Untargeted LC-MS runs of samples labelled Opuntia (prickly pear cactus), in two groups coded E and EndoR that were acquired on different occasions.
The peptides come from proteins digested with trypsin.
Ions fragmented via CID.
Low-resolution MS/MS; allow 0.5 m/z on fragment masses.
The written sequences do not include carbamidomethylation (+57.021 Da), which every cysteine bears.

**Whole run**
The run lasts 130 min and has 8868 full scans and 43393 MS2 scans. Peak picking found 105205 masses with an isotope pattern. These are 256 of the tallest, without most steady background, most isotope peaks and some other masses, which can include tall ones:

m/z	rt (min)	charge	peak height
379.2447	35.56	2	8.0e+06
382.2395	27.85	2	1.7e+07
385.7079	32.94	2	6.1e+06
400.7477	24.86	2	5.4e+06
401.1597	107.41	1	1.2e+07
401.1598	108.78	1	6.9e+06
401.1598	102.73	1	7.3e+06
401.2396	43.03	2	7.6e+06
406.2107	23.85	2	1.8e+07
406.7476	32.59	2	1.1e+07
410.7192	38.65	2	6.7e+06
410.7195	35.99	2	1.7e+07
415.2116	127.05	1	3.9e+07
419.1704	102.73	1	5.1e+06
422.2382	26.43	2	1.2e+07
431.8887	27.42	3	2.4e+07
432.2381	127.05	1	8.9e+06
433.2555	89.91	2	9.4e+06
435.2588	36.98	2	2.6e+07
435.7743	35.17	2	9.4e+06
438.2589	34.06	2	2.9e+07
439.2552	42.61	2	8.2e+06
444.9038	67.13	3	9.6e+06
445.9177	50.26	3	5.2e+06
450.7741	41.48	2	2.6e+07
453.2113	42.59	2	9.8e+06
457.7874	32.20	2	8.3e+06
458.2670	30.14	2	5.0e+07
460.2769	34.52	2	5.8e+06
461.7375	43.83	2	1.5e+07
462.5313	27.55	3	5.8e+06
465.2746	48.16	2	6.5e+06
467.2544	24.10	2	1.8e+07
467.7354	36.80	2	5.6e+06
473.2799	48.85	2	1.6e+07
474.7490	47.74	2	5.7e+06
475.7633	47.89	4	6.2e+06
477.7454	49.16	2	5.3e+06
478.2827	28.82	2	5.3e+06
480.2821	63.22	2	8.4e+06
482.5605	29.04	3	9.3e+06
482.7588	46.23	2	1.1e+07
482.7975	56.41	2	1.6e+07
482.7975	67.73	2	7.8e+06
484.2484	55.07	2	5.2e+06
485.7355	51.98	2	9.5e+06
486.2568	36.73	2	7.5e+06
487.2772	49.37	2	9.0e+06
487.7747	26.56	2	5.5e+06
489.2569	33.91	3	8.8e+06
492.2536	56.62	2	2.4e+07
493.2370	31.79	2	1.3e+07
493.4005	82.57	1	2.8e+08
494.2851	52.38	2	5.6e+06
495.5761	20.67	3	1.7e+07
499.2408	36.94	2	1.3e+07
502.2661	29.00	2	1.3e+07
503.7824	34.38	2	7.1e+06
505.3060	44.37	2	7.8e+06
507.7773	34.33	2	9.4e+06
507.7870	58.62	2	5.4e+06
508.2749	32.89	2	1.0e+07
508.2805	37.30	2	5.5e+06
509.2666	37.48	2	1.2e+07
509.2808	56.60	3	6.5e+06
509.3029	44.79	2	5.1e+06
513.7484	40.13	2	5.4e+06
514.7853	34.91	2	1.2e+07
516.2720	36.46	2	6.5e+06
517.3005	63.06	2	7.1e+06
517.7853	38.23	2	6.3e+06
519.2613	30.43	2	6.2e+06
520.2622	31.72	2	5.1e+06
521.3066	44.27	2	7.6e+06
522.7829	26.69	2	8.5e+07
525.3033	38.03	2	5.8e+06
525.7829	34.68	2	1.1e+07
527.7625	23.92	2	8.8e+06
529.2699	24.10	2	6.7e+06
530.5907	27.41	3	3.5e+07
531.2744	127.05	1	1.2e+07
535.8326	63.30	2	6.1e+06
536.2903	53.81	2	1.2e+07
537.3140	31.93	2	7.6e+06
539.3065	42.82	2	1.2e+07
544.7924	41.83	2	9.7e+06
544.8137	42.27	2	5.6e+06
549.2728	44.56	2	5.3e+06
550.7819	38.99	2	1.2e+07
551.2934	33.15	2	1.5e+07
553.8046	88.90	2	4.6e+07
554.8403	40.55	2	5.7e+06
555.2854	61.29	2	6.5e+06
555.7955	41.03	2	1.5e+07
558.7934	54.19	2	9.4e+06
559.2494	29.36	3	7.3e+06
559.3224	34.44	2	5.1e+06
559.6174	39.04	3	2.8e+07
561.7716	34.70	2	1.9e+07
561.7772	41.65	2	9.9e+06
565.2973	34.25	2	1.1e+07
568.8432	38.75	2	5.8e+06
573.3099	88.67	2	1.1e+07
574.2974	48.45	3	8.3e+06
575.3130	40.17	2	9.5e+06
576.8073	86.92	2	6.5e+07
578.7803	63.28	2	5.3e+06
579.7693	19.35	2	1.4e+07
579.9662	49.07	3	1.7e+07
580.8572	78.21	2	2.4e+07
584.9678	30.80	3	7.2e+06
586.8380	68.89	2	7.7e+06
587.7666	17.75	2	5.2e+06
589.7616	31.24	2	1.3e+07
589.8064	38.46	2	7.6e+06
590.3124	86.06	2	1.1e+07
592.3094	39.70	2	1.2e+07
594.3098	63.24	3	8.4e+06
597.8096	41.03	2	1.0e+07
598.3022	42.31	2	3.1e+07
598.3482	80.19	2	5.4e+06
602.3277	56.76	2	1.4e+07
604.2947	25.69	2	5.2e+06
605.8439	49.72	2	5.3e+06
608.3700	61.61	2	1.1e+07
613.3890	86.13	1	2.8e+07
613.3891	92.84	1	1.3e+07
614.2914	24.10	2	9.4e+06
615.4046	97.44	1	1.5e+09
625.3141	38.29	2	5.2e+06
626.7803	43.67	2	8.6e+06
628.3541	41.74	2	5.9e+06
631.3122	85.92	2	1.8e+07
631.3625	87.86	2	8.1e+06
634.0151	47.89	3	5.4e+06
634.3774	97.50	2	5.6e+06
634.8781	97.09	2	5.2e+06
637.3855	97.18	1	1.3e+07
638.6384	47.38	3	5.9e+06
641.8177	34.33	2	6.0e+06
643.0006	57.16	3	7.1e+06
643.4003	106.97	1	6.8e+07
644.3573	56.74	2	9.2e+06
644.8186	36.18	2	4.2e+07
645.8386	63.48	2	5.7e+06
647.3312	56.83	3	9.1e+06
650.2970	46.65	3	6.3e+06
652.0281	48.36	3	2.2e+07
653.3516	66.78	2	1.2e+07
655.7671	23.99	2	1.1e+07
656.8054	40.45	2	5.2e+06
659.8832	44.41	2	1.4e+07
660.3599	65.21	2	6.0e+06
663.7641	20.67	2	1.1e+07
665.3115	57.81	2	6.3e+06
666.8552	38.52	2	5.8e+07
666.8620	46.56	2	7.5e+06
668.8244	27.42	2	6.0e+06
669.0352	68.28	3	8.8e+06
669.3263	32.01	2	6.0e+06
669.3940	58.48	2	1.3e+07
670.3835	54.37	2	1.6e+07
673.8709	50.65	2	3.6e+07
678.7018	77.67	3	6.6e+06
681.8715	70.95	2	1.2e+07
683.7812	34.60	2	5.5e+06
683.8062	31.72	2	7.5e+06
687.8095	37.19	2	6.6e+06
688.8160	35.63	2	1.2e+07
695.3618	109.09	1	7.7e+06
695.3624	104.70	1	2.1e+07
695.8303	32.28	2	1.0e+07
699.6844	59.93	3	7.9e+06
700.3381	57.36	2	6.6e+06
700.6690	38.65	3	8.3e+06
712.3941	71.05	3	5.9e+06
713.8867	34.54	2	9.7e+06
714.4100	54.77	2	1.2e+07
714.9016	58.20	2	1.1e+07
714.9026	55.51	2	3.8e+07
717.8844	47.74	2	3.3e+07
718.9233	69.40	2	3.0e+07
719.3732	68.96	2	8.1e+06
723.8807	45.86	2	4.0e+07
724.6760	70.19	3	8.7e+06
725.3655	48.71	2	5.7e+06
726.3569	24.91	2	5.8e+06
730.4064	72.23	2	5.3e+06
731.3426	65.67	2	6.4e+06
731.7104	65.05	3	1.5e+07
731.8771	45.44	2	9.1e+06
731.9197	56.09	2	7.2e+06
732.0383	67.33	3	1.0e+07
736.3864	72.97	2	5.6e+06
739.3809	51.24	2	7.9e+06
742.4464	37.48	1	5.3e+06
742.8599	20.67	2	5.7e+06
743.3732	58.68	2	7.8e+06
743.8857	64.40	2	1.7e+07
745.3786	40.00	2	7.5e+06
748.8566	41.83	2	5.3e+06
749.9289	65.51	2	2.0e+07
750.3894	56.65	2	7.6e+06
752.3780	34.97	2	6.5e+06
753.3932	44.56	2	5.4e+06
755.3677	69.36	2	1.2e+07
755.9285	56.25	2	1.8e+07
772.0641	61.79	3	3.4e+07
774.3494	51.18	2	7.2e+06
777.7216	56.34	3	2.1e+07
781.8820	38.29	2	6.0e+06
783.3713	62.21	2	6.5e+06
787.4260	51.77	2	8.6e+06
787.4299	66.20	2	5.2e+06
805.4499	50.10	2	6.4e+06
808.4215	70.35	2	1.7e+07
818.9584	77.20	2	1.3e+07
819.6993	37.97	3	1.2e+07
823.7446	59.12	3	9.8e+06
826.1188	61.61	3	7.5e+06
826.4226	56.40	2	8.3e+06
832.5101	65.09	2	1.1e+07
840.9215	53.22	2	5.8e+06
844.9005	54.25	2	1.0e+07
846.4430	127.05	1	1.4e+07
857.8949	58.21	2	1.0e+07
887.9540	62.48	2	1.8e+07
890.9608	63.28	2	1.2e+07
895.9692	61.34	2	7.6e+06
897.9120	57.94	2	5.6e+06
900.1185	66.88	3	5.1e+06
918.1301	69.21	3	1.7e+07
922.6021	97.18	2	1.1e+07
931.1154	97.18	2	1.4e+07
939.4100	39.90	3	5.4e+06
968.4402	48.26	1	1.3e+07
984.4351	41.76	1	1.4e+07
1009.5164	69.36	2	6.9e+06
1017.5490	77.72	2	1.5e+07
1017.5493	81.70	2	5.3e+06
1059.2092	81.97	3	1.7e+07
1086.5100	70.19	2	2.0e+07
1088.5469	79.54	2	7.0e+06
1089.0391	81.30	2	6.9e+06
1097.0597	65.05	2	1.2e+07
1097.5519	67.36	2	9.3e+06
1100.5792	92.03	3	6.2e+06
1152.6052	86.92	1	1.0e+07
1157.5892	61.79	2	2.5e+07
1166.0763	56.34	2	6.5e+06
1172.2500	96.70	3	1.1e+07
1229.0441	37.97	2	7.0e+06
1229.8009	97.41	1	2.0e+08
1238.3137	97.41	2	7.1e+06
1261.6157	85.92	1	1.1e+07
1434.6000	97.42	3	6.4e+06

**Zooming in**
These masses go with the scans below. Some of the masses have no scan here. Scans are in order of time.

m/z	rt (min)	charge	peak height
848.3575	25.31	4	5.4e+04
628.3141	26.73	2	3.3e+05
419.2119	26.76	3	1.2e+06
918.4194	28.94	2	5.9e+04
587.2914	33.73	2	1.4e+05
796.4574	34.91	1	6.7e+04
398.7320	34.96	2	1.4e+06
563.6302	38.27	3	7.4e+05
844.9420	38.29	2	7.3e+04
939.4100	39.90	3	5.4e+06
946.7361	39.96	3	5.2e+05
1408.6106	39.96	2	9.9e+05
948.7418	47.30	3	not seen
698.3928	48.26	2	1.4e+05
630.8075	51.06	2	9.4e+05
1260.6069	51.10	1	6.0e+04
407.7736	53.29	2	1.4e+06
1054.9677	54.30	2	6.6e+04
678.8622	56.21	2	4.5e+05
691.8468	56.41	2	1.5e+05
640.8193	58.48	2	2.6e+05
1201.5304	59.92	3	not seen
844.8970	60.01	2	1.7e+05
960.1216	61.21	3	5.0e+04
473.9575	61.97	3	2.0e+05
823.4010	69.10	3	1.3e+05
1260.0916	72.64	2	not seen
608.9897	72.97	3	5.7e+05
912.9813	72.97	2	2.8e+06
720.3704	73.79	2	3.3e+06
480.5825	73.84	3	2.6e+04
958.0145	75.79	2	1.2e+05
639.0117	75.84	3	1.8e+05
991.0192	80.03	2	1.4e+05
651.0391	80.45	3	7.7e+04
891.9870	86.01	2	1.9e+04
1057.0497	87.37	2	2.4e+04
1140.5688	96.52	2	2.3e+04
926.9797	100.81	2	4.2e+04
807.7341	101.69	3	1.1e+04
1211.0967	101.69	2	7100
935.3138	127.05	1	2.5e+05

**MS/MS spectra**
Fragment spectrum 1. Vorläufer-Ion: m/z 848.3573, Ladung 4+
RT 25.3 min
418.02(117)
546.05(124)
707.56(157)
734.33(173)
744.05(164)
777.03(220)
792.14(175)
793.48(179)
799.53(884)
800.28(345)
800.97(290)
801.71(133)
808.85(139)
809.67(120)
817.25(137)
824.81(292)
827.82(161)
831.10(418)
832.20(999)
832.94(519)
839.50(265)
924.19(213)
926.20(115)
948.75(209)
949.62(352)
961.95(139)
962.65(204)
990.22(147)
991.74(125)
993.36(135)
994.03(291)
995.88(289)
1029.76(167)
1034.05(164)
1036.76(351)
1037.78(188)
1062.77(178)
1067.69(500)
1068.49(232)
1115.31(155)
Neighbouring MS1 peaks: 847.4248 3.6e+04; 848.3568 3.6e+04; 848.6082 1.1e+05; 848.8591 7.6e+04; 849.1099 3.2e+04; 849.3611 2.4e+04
Identified fragments:
1036.76 y18^2+
824.81 b21^3+
995.88 y26^3+
1029.76 y27^3+
1115.31 b19^2+
993.36 y17^2+
546.05 y5 or b9^2+
418.02 y4
Leading candidate: [Acetyl]-M[Oxidation]DTTDEKDPNISGQKEEDHQDEEDQPSSK
Match probability: 0.98

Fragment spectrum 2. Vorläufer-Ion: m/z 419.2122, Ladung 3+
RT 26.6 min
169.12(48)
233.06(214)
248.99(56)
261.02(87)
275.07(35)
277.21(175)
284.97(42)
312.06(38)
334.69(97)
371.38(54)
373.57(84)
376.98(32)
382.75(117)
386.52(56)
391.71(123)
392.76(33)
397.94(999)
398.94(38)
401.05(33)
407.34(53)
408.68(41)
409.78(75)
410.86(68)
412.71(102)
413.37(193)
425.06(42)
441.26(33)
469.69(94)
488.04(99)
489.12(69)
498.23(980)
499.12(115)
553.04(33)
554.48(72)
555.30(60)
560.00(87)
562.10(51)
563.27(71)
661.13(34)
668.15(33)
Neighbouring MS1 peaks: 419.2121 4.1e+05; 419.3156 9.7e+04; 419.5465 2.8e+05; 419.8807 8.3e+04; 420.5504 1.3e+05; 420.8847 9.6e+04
Identified fragments:
498.23 y11^2+
233.06 a2
277.21 y5^2+
412.71 y8^2+
334.69 y6^2+
469.69 y10^2+
261.02 b2
312.06 y2
441.26 y9^2+
Leading candidate: M[Oxidation]LGGGGVDGAIHR
Match probability: 0.99

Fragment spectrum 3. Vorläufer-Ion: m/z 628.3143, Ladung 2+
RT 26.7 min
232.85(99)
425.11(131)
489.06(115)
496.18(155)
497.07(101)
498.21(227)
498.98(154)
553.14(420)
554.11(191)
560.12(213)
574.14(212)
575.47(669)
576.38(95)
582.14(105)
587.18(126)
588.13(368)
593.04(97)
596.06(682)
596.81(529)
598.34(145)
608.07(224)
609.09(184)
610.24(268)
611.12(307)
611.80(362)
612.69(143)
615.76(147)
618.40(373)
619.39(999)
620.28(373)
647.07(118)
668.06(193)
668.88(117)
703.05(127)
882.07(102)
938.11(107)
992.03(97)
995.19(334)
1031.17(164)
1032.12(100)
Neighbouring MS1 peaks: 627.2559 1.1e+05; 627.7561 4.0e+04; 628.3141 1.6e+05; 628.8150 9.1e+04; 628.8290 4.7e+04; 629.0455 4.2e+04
Identified fragments:
619.39 p-H2O^2+
553.14 y5
588.13 b7
995.19 y11
498.21 y11^2+
560.12 a7
668.06 y6
554.11 y5 isotope
496.18 y4
425.11 y3
703.05 b8
489.06 b6
232.85 a2
Leading candidate: M[Oxidation]LGGGGVDGAIHR
Match probability: 0.99

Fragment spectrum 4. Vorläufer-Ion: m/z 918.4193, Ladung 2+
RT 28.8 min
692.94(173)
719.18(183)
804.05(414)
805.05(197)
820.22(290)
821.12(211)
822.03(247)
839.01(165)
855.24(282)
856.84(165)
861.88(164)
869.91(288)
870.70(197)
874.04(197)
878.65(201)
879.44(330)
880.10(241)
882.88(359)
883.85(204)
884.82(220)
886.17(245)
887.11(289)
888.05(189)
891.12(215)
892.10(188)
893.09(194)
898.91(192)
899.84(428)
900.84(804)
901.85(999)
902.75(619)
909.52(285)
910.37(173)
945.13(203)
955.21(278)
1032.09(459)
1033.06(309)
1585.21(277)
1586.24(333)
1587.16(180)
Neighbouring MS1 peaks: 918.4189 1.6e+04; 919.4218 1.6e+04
Identified fragments:
1032.09 y9
804.05 b7
1586.24 y14 isotope
1033.06 y9 isotope
1585.21 y14
891.12 b8
945.13 y8
805.05 b7 isotope
719.18 y6
Leading candidate: HLSSTYDSPETQDDIK
Match probability: 0.90

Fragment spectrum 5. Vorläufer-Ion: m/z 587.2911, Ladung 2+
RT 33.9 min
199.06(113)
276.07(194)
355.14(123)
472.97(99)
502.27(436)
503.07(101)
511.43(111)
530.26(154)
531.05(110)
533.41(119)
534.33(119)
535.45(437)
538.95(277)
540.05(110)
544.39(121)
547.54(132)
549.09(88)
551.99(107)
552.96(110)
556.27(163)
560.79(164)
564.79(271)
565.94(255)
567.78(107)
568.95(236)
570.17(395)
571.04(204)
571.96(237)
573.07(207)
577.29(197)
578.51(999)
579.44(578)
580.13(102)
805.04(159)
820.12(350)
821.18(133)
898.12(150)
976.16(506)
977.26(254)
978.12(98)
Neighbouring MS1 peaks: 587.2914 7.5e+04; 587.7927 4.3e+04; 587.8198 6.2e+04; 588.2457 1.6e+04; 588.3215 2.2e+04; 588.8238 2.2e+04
Identified fragments:
578.51 p-H2O^2+
502.27 y9^2+
538.95 b6
276.07 y2
805.04 y7
898.12 b9
540.05 b6 isotope
Leading candidate: IGPTGLEDDTR
Match probability: 0.98

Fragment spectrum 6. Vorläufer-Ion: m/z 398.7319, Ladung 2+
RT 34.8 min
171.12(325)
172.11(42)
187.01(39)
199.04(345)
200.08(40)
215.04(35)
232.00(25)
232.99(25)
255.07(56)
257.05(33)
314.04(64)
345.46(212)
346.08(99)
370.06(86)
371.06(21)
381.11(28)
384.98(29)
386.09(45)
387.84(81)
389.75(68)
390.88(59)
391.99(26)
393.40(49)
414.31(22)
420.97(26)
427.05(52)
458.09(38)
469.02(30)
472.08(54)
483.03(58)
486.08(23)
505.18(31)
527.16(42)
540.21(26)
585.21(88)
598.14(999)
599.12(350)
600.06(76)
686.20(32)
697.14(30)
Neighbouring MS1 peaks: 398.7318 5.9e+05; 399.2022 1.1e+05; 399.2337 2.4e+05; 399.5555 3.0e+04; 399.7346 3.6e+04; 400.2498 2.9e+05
Identified fragments:
598.14 y5
599.12 y5 isotope
199.04 b2
171.12 a2
370.06 y3
314.04 b3
427.05 b4
257.05 y2
540.21 b5
371.06 y3 isotope
Leading candidate: VVDLITH
Match probability: 0.98

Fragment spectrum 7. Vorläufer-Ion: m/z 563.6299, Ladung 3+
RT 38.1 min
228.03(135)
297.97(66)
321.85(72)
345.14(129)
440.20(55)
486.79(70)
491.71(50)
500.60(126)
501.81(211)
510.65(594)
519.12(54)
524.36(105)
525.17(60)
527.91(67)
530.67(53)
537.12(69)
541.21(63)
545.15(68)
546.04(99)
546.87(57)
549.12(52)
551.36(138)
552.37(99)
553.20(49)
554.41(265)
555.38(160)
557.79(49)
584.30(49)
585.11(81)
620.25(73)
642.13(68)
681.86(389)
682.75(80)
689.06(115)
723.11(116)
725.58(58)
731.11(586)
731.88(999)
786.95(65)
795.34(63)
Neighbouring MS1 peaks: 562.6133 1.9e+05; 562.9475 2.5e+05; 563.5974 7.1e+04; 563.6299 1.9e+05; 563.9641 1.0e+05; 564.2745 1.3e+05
Identified fragments:
731.88 y13^2+
681.86 y12^2+
228.03 b2
345.14 y3
524.36 b9^2+
642.13 y6
545.15 y5
Leading candidate: VQVYGEHAYPVTVAR
Match probability: 0.99

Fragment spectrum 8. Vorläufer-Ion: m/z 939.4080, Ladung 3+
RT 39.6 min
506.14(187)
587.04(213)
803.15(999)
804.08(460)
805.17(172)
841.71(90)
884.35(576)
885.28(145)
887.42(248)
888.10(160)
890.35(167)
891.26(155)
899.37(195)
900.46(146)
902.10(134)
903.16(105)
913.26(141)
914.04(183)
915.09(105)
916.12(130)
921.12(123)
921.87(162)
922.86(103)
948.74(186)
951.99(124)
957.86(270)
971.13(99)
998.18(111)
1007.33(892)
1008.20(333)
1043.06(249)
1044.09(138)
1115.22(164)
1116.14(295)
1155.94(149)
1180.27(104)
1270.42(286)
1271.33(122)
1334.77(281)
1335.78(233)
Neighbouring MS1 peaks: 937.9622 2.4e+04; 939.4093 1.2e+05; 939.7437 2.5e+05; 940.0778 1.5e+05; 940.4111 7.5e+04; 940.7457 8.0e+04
Identified fragments:
803.15 y7
1007.33 b19^2+
884.35 b17-H2O^2+
804.08 y7 isotope
1270.42 b24^2+ or y24-H2O^2+
1334.77 b25^2+ or y25-H2O^2+
957.86 b18^2+
1043.06 b9
887.42 y17^2+
587.04 b5
506.14 y4
948.74 b18-H2O^2+
914.04 b8
1115.22 y21^2+
1155.94 b22^2+
1044.09 b9 isotope
902.10 y8
951.99 y18^2+
998.18 b19-H2O^2+
915.09 b8 isotope
Leading candidate: EEAEQPTEEPAAEEASSEVPAEKTEE
Match probability: 0.90

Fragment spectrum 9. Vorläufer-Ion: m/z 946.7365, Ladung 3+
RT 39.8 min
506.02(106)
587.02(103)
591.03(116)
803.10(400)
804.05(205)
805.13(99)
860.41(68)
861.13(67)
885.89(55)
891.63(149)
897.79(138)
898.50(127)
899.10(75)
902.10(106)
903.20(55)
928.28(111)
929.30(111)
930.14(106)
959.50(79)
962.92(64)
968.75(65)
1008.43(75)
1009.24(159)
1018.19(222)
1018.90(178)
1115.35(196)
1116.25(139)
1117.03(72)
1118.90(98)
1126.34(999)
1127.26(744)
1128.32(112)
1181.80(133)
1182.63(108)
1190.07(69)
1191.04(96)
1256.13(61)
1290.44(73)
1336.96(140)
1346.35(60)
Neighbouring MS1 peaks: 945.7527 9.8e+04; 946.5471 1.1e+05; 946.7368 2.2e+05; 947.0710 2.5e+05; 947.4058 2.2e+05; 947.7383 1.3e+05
Identified fragments:
1126.34 y21^2+
803.10 y7
1018.19 b19^2+ or y19-H2O^2+
804.05 y7 isotope
1009.24 b19-H2O^2+
1336.96 b25-H2O^2+
898.50 y17^2+
506.02 y4
902.10 y8
587.02 b5
1290.44 y24^2+
968.75 b18^2+
962.92 y18^2+
903.20 y8 isotope
Leading candidate: EEAEQPTEEPAAEEASSEVPAEKTEE, carrying a sodium ion in place of a proton (+21.982 Da) at an undetermined site
Match probability: 0.40

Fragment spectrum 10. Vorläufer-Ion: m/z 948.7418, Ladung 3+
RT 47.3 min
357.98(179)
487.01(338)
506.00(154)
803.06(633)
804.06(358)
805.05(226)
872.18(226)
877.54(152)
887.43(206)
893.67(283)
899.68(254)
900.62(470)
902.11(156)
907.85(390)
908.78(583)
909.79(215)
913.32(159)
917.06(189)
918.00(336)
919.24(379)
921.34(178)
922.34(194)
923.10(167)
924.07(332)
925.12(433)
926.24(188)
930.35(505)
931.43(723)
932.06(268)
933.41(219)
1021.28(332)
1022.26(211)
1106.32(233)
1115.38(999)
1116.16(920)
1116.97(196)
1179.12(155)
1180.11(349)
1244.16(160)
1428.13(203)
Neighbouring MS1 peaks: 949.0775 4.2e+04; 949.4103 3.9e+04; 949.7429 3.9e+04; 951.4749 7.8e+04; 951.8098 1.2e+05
Identified fragments:
1115.38 y21^2+
803.06 y15^2+ or y7
907.85 b17^2+
487.01 b4
1021.28 b19^2+
887.43 y17^2+
357.98 b3
1244.16 y23^2+
506.00 y4
Leading candidate: [Formyl]-EEAEQPTEEPAAEEASSEVPAEKTEE
Match probability: 0.40

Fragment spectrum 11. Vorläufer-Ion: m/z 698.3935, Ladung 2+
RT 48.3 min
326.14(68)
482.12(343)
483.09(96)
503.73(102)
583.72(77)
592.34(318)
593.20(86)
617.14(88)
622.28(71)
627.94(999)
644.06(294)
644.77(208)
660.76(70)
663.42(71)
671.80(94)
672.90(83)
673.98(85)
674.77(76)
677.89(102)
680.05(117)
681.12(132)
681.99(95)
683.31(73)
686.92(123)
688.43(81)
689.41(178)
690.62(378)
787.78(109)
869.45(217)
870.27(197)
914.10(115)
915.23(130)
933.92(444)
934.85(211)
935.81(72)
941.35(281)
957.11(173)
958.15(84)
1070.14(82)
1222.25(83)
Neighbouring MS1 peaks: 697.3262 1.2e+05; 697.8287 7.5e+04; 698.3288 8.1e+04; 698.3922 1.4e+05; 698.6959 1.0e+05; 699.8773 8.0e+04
Identified fragments:
482.12 y4
592.34 y10^2+
689.41 p-H2O^2+
957.11 y8
914.10 b8
483.09 y4 isotope
958.15 y8 isotope
1070.14 y9
622.28 b6-H2O
326.14 b3
Leading candidate: LVIISNNCPPLR
Match probability: 0.90

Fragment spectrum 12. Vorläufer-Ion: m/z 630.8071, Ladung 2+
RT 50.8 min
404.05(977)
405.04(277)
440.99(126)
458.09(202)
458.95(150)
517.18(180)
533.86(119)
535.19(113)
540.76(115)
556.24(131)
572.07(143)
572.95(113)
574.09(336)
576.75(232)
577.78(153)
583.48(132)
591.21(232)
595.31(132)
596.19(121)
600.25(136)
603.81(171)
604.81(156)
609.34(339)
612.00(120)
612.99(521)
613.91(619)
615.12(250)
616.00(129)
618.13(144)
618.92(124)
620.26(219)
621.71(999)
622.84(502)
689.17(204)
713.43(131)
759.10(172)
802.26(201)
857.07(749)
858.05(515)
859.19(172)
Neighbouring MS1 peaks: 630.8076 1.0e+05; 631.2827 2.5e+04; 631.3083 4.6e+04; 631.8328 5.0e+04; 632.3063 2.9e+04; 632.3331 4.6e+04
Identified fragments:
621.71 p-H2O^2+
404.05 y3
857.07 b8
858.05 b8 isotope
574.09 y5
405.04 y3 isotope
689.17 y6
802.26 y7
517.18 y4
572.07 b5
440.99 b4-H2O
Leading candidate: [Acetyl]-AESELDGITQR
Match probability: 0.98

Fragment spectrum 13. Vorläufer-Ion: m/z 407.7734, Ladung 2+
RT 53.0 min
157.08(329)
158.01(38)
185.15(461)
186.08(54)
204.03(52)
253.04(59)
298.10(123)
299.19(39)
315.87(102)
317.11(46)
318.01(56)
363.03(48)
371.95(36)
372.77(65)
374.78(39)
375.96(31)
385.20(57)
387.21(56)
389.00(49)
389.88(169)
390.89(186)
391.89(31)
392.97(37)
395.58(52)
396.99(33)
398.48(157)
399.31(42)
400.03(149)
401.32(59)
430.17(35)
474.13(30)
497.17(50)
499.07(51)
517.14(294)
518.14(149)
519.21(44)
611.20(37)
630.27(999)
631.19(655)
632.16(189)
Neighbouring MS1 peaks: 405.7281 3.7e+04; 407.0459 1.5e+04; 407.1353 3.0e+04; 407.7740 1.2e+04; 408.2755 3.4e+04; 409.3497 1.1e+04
Identified fragments:
630.27 y6
185.15 b2
157.08 a2
517.14 y5
398.48 p-H2O^2+
298.10 b3
315.87 y6^2+
385.20 b4
204.03 y2
611.20 b6
430.17 y4
Leading candidate: ALISILGK
Match probability: 0.99

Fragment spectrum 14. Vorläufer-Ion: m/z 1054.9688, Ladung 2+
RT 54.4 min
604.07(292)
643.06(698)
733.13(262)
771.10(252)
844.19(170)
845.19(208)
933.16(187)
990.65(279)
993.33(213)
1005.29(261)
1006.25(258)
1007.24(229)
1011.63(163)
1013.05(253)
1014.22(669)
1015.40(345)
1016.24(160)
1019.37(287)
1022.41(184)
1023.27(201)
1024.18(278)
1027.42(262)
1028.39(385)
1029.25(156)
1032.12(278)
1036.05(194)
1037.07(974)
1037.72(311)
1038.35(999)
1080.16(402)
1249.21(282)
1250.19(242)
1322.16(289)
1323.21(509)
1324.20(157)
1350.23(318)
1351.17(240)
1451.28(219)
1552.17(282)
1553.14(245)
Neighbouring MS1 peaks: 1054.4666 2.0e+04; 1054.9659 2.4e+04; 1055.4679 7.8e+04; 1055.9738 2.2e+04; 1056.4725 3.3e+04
Identified fragments:
1350.23 y13
604.07 y6
1552.17 y14
1249.21 y12
733.13 y7
1553.14 y14 isotope
1250.19 y12 isotope
1351.17 y13 isotope
845.19 y8-NH3
933.16 y9
844.19 y8-H2O
Leading candidate: DNLTLW[Oxidation]TSDNAEEGGDDIK
Match probability: 0.35

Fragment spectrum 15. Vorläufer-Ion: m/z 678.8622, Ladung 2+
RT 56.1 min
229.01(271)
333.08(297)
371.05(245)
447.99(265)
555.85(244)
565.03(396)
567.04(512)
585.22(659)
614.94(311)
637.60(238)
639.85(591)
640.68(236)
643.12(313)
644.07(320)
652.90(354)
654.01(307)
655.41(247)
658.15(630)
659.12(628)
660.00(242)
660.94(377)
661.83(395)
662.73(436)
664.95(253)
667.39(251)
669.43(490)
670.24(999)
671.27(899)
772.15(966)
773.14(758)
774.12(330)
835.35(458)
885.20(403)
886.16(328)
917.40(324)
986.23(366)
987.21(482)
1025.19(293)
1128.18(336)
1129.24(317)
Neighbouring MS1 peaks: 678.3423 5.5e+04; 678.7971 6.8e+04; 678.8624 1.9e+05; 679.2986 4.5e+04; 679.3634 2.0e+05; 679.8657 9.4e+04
Identified fragments:
772.15 y6
585.22 b6
658.15 y5
567.04 b6-H2O
669.43 p-H2O^2+
885.20 y7
986.23 y8
1128.18 y10
333.08 y2
229.01 b2
447.99 y3
371.05 b4
555.85 y10-H2O^2+
Leading candidate: VEAATINPIDWK
Match probability: 0.99

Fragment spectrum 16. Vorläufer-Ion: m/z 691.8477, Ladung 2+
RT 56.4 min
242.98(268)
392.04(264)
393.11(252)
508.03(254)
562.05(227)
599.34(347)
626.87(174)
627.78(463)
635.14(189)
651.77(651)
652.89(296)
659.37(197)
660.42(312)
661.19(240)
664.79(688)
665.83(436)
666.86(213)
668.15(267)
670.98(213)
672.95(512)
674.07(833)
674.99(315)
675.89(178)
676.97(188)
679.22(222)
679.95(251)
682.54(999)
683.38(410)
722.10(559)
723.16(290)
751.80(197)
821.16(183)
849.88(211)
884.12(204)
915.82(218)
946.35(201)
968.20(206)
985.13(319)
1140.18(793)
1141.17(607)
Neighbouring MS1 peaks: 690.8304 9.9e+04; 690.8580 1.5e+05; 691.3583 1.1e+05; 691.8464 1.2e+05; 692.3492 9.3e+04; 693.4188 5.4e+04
Identified fragments:
682.54 p-H2O^2+
722.10 y6
723.16 y6 isotope
242.98 b2
508.03 y4
393.11 y3
661.19 b6
562.05 b5
635.14 y11^2+
Leading candidate: IEGDM[Oxidation]VTLDFVK
Match probability: 0.99

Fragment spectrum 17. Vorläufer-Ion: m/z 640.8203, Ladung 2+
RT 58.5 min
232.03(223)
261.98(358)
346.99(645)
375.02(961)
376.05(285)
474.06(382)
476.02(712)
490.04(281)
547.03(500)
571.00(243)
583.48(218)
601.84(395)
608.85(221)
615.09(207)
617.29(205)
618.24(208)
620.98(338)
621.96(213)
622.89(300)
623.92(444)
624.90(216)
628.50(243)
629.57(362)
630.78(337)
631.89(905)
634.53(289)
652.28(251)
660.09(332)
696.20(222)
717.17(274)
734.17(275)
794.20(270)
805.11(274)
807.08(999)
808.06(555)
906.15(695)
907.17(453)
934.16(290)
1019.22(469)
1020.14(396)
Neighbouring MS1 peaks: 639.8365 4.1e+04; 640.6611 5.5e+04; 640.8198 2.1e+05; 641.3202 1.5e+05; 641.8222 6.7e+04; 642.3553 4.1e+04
Identified fragments:
807.08 y7
375.02 b3
631.89 p-H2O^2+
476.02 y4
906.15 y8
346.99 y3 or a3
808.06 y7 isotope
547.03 y5
1019.22 y9
907.17 y8 isotope
474.06 b4
261.98 b2
620.98 b5
660.09 y6
934.16 b8
376.05 b3 isotope
734.17 b6
717.17 b6-NH3
805.11 b7
232.03 y2
Leading candidate: NFLVM[Oxidation]LAEN[Deamidated]GR
Match probability: 0.98

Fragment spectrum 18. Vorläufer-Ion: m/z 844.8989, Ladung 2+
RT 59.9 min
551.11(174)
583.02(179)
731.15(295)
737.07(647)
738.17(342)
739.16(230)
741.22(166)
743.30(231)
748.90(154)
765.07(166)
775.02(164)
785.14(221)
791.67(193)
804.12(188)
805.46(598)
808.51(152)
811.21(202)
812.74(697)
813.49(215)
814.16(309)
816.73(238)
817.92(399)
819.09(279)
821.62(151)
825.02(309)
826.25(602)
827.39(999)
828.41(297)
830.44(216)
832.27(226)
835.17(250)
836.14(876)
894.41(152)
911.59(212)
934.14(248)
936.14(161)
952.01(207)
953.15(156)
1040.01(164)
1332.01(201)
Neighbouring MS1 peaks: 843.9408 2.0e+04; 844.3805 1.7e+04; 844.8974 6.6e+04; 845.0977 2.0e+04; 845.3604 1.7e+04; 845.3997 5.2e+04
Identified fragments: none
Leading candidate: none found

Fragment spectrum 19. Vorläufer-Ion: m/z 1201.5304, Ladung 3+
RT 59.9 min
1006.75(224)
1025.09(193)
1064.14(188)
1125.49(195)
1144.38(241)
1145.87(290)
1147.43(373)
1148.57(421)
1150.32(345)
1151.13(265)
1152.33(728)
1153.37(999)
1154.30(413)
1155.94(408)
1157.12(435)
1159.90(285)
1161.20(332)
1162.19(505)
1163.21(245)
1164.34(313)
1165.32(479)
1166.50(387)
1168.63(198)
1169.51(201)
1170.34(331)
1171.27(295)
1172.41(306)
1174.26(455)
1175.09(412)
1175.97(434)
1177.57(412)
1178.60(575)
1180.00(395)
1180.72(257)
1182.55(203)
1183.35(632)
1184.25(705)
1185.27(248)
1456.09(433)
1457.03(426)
Identified fragments: none
Leading candidate: unknown

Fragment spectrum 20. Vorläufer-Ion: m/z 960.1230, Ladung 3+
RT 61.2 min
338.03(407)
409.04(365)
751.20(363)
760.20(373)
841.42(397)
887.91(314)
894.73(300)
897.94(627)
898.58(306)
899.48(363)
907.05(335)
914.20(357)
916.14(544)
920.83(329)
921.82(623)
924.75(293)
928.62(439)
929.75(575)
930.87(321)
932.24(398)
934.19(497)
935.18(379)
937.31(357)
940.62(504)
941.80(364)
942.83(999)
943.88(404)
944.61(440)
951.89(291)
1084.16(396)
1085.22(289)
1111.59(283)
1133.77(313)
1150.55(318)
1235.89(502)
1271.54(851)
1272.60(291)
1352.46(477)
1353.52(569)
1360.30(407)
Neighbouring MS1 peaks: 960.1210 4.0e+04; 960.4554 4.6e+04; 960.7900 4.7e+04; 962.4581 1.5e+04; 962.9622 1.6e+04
Identified fragments:
1271.54 b23^2+
897.94 b15^2+
1235.89 b22^2+
1352.46 b24^2+
338.03 y2
1360.30 y12
841.42 b14^2+ or y7
1084.16 y10
760.20 b6
409.04 y3
1150.55 b20^2+
1085.22 y10 isotope
Leading candidate: M[Oxidation]LIKEEIDENSTVYIDAGM[Oxidation]DGLAYR
Match probability: 0.90

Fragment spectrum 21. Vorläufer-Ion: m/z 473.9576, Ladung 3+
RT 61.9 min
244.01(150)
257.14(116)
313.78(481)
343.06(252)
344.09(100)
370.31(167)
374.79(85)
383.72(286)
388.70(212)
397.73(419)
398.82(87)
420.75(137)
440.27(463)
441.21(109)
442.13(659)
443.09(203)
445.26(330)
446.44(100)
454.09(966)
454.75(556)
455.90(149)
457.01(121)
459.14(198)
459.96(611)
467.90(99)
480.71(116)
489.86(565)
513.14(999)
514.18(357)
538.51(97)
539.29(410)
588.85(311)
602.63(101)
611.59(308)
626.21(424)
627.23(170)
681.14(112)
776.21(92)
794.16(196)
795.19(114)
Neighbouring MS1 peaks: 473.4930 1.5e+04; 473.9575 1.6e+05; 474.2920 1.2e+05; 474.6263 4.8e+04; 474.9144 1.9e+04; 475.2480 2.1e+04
Identified fragments:
513.14 y5
454.09 b8^2+
442.13 y4
489.86 b9^2+
313.78 y6^2+
626.21 y6
397.73 b7^2+
539.29 b10^2+
514.18 y5 isotope
445.26 b8-H2O^2+ or y12^3+
588.85 b11^2+
343.06 y3
388.70 b7-H2O^2+
443.09 y4 isotope
794.16 b7
627.23 y6 isotope
370.31 y7^2+
244.01 y2
420.75 y8^2+
257.14 y5^2+
480.71 b9-H2O^2+
795.19 b7 isotope
681.14 b6
467.90 p-H2O^3+
Leading candidate: SEHLITLLAVVPK
Match probability: 0.99

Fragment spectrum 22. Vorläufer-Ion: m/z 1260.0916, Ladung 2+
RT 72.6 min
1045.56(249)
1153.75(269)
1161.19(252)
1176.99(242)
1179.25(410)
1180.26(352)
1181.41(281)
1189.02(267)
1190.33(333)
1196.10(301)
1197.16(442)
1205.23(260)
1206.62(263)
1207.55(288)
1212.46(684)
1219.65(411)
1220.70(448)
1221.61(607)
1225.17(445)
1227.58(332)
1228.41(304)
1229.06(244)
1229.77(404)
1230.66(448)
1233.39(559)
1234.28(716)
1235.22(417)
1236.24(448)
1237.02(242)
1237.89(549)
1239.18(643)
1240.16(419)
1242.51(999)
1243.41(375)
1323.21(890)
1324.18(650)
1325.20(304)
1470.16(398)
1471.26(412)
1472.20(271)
Identified fragments: none
Leading candidate: NLTEDEISFFPQSAANYM[Oxidation]NLAK
Match probability: 0.60

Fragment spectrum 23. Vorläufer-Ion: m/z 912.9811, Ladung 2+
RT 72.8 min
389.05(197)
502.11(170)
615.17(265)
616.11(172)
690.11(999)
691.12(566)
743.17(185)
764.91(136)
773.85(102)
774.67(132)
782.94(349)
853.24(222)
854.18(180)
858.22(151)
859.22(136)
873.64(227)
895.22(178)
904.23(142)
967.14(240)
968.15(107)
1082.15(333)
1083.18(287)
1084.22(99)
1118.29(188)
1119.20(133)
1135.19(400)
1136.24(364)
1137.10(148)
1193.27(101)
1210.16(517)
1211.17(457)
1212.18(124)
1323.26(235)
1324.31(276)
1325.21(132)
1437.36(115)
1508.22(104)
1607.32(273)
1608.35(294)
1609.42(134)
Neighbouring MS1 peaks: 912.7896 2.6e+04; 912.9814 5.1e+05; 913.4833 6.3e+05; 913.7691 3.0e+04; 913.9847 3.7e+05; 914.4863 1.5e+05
Identified fragments:
690.11 y6
691.12 y6 isotope
1210.16 y10
1211.17 y10 isotope
1135.19 b9
1136.24 b9 isotope
782.94 y13^2+
1082.15 y9
1608.35 b13 isotope
1083.18 y9 isotope
1607.32 b13
615.17 b5
967.14 y8
1323.26 y11
853.24 y7
389.05 b3
1118.29 b9-NH3
743.17 b6
502.11 b4
858.22 b7
1119.20 b9-NH3 isotope
968.15 y8 isotope
773.85 y13-H2O^2+
1193.27 y10-NH3
Leading candidate: FLQILQDNYPEFVAK
Match probability: 0.99

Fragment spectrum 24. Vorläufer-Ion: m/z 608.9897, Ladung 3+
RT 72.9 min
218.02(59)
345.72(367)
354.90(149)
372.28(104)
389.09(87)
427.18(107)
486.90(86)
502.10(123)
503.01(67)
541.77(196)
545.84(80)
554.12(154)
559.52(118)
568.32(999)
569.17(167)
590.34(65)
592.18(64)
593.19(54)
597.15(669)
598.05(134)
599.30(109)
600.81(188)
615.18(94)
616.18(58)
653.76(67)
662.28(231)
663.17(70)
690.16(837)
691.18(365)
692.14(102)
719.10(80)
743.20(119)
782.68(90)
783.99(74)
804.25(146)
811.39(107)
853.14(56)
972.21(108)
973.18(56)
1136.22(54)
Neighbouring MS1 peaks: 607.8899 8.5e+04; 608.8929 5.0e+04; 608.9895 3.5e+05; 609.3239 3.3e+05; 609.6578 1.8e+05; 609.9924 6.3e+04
The same neutral mass as scan 23, at another charge and at about the same time. Shared peaks include scan 23's b3, b4, b5, b6, y6, y7 and y13^2+.
Identified fragments:
568.32 b9^2+
690.16 y6
597.15 b5-H2O
345.72 y6^2+
691.18 y6 isotope
662.28 y11^2+
541.77 y9^2+
804.25 b13^2+
598.05 b5-H2O isotope
502.10 b4
743.20 b6
972.21 b8
427.18 y7^2+
372.28 b6^2+
615.18 b5
782.68 y13^2+
389.09 b3
486.90 b8^2+
719.10 y12^2+
218.02 y2
853.14 y7
973.18 b8 isotope
Leading candidate: FLQILQDNYPEFVAK
Match probability: 0.99

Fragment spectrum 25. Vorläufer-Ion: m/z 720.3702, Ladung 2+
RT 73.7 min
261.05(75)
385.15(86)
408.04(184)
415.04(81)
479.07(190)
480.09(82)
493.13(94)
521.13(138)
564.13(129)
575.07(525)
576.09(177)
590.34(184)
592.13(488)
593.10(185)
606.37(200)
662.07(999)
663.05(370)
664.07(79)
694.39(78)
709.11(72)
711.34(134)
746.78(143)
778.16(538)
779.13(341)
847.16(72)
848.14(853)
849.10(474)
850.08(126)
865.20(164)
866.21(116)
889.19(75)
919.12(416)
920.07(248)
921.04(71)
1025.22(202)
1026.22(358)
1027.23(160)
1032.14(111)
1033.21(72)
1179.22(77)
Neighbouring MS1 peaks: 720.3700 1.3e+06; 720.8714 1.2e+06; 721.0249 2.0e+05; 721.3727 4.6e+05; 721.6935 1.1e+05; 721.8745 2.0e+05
Identified fragments:
662.07 y6
848.14 y7
778.16 b6
575.07 y5
592.13 b5
849.10 y7 isotope
919.12 y8
663.05 y6 isotope
779.13 b6 isotope
920.07 y8 isotope
593.10 b5 isotope
590.34 y10^2+
408.04 b3
576.09 y5 isotope
865.20 b7
521.13 b4
711.34 p-H2O^2+
564.13 a5
866.21 b7 isotope
493.13 a4
1179.22 y10
261.05 b2
847.16 b7-H2O
Leading candidate: IFFIAWSPDTSR
Match probability: 0.95

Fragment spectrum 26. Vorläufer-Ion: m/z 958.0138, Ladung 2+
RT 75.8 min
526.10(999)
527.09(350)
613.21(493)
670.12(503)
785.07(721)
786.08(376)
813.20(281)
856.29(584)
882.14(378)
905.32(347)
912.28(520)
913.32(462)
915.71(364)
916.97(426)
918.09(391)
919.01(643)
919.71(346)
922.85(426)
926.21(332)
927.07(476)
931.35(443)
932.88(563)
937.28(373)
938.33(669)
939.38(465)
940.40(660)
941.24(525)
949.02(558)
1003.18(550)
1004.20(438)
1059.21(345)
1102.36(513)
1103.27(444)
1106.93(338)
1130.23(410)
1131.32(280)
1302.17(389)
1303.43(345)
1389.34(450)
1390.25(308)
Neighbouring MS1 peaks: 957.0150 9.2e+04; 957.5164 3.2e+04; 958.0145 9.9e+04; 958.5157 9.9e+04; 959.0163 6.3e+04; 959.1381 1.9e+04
Identified fragments:
526.10 y6
785.07 y9
856.29 y10
949.02 p-H2O^2+
1003.18 y11
912.28 b9
1102.36 y12
670.12 y8
613.21 y7
1389.34 b14
1103.27 y12 isotope
1004.20 y11 isotope
1130.23 b11
786.08 y9 isotope
527.09 y6 isotope
1059.21 b10
1390.25 b14 isotope
813.20 b8
1131.32 b11 isotope
Leading candidate: LSSELVAIVFADGSPAGGPK
Match probability: 0.90

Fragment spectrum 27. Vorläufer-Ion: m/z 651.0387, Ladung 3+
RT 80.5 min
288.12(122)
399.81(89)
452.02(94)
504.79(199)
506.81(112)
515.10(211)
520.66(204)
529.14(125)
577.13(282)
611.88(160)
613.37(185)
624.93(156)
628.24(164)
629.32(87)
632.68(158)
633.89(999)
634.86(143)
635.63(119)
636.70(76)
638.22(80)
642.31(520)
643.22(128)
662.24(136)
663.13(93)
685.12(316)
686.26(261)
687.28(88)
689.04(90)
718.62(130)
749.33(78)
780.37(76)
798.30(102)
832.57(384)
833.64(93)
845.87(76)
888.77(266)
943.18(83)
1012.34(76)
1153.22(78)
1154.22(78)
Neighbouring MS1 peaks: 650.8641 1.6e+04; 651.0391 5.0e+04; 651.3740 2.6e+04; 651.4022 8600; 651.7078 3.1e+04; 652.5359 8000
Identified fragments: none
Leading candidate: not identified

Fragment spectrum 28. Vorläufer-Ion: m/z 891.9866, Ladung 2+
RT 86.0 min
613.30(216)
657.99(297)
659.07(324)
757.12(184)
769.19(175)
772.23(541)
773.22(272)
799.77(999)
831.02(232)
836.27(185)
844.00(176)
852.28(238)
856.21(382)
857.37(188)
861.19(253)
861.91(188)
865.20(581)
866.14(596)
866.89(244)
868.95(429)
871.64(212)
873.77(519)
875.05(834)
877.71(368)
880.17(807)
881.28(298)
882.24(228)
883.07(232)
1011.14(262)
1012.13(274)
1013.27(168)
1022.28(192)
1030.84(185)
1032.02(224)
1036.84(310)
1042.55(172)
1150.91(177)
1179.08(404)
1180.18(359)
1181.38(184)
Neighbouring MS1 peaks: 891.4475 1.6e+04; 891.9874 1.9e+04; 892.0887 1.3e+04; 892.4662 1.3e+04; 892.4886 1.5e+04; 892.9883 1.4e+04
Identified fragments:
772.23 y6
657.99 y5
773.22 y6 isotope
1011.14 b9
769.19 b7
Leading candidate: SLIQVLDLENPDLWK
Match probability: 0.90

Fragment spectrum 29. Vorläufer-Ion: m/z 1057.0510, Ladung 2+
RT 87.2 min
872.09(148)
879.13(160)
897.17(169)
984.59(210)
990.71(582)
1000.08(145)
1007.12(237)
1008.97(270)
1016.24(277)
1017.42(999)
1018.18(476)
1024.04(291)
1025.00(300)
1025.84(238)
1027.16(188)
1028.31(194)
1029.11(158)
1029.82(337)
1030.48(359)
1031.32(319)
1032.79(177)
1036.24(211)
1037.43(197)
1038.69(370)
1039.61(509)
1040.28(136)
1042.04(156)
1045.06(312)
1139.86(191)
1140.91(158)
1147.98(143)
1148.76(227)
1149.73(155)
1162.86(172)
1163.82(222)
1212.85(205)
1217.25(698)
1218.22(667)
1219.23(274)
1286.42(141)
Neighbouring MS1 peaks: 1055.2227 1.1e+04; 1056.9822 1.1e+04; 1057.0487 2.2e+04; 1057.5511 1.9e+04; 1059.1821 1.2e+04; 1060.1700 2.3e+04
Identified fragments: none
Leading candidate: LPNFFNYPPYFTLQPVR
Match probability: 0.60

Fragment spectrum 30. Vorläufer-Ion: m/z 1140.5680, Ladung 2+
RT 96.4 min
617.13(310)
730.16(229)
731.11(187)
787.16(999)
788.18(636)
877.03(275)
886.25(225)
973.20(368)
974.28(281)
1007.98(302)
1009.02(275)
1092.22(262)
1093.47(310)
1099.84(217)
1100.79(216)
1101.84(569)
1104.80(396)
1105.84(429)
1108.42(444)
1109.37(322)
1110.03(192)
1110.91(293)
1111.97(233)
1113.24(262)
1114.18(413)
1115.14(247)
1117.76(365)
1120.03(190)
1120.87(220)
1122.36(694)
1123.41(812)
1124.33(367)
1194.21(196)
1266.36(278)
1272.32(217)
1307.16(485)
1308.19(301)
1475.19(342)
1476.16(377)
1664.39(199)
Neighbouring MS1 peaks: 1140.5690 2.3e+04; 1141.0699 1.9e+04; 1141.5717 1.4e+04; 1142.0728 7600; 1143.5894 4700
Identified fragments: none
Leading candidate: unknown

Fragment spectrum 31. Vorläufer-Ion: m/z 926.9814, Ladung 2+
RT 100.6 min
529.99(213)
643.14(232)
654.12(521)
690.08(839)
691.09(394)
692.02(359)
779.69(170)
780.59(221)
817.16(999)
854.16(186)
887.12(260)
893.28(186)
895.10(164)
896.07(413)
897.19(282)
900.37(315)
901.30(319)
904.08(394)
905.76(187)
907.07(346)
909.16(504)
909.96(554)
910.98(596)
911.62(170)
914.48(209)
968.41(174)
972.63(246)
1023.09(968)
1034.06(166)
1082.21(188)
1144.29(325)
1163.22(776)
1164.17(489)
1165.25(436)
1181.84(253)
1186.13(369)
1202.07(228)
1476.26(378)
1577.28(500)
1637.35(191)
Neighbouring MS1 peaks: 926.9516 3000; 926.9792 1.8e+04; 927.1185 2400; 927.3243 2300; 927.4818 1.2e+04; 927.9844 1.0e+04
Identified fragments: none
Leading candidate: no peptide assigned

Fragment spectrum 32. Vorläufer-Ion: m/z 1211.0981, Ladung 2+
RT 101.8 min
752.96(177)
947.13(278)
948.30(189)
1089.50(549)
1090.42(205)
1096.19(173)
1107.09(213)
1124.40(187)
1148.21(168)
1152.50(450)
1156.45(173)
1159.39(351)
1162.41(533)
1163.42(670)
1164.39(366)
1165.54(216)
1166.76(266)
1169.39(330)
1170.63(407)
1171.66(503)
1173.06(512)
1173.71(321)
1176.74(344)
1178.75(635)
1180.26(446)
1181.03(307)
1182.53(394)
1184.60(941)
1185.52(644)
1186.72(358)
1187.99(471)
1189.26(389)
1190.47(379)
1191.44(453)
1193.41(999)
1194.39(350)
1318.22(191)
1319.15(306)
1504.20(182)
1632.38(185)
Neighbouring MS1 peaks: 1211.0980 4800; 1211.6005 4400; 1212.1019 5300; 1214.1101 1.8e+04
Identified fragments:
1089.50 y19^2+
752.96 y13^2+
Leading candidate: ENPTFSLQSVEEIMQIVEEAK
Match probability: 0.90

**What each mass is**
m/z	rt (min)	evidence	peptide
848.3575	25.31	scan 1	[Acetyl]-M[Oxidation]DTTDEKDPNISGQKEEDHQDEEDQPSSK
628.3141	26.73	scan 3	M[Oxidation]LGGGGVDGAIHR
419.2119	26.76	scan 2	M[Oxidation]LGGGGVDGAIHR
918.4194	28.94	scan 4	HLSSTYDSPETQDDIK
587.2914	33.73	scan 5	IGPTGLEDDTR
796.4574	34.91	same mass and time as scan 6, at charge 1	VVDLITH
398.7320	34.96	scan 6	VVDLITH
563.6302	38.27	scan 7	VQVYGEHAYPVTVAR
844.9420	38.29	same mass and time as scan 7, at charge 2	VQVYGEHAYPVTVAR
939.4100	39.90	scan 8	EEAEQPTEEPAAEEASSEVPAEKTEE
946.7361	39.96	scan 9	EEAEQPTEEPAAEEASSEVPAEKTEE plus a sodium ion in place of a proton (+21.982 Da), site not determined (only a guess)
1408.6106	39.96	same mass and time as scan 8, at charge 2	EEAEQPTEEPAAEEASSEVPAEKTEE
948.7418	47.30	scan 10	[Formyl]-EEAEQPTEEPAAEEASSEVPAEKTEE (only a guess)
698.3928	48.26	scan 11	LVIISNNCPPLR
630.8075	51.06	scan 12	[Acetyl]-AESELDGITQR
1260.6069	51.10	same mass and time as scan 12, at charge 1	[Acetyl]-AESELDGITQR
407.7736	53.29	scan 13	ALISILGK
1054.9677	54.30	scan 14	DNLTLW[Oxidation]TSDNAEEGGDDIK (only a guess)
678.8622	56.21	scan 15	VEAATINPIDWK
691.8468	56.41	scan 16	IEGDM[Oxidation]VTLDFVK
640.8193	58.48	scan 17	NFLVM[Oxidation]LAEN[Deamidated]GR
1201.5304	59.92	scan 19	unassigned
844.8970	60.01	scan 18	unassigned
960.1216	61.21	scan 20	M[Oxidation]LIKEEIDENSTVYIDAGM[Oxidation]DGLAYR
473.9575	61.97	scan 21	SEHLITLLAVVPK
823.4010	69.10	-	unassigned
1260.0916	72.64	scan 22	NLTEDEISFFPQSAANYM[Oxidation]NLAK (uncertain)
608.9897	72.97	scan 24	FLQILQDNYPEFVAK
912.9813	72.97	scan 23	FLQILQDNYPEFVAK
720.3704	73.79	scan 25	IFFIAWSPDTSR
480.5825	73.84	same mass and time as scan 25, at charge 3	IFFIAWSPDTSR
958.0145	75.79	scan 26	LSSELVAIVFADGSPAGGPK
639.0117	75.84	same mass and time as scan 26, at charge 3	LSSELVAIVFADGSPAGGPK
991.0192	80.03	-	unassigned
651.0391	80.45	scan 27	unassigned
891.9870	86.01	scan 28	SLIQVLDLENPDLWK
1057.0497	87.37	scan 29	LPNFFNYPPYFTLQPVR (uncertain)
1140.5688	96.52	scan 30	unassigned
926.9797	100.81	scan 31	unassigned
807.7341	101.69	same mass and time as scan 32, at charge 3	ENPTFSLQSVEEIMQIVEEAK
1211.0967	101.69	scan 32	ENPTFSLQSVEEIMQIVEEAK
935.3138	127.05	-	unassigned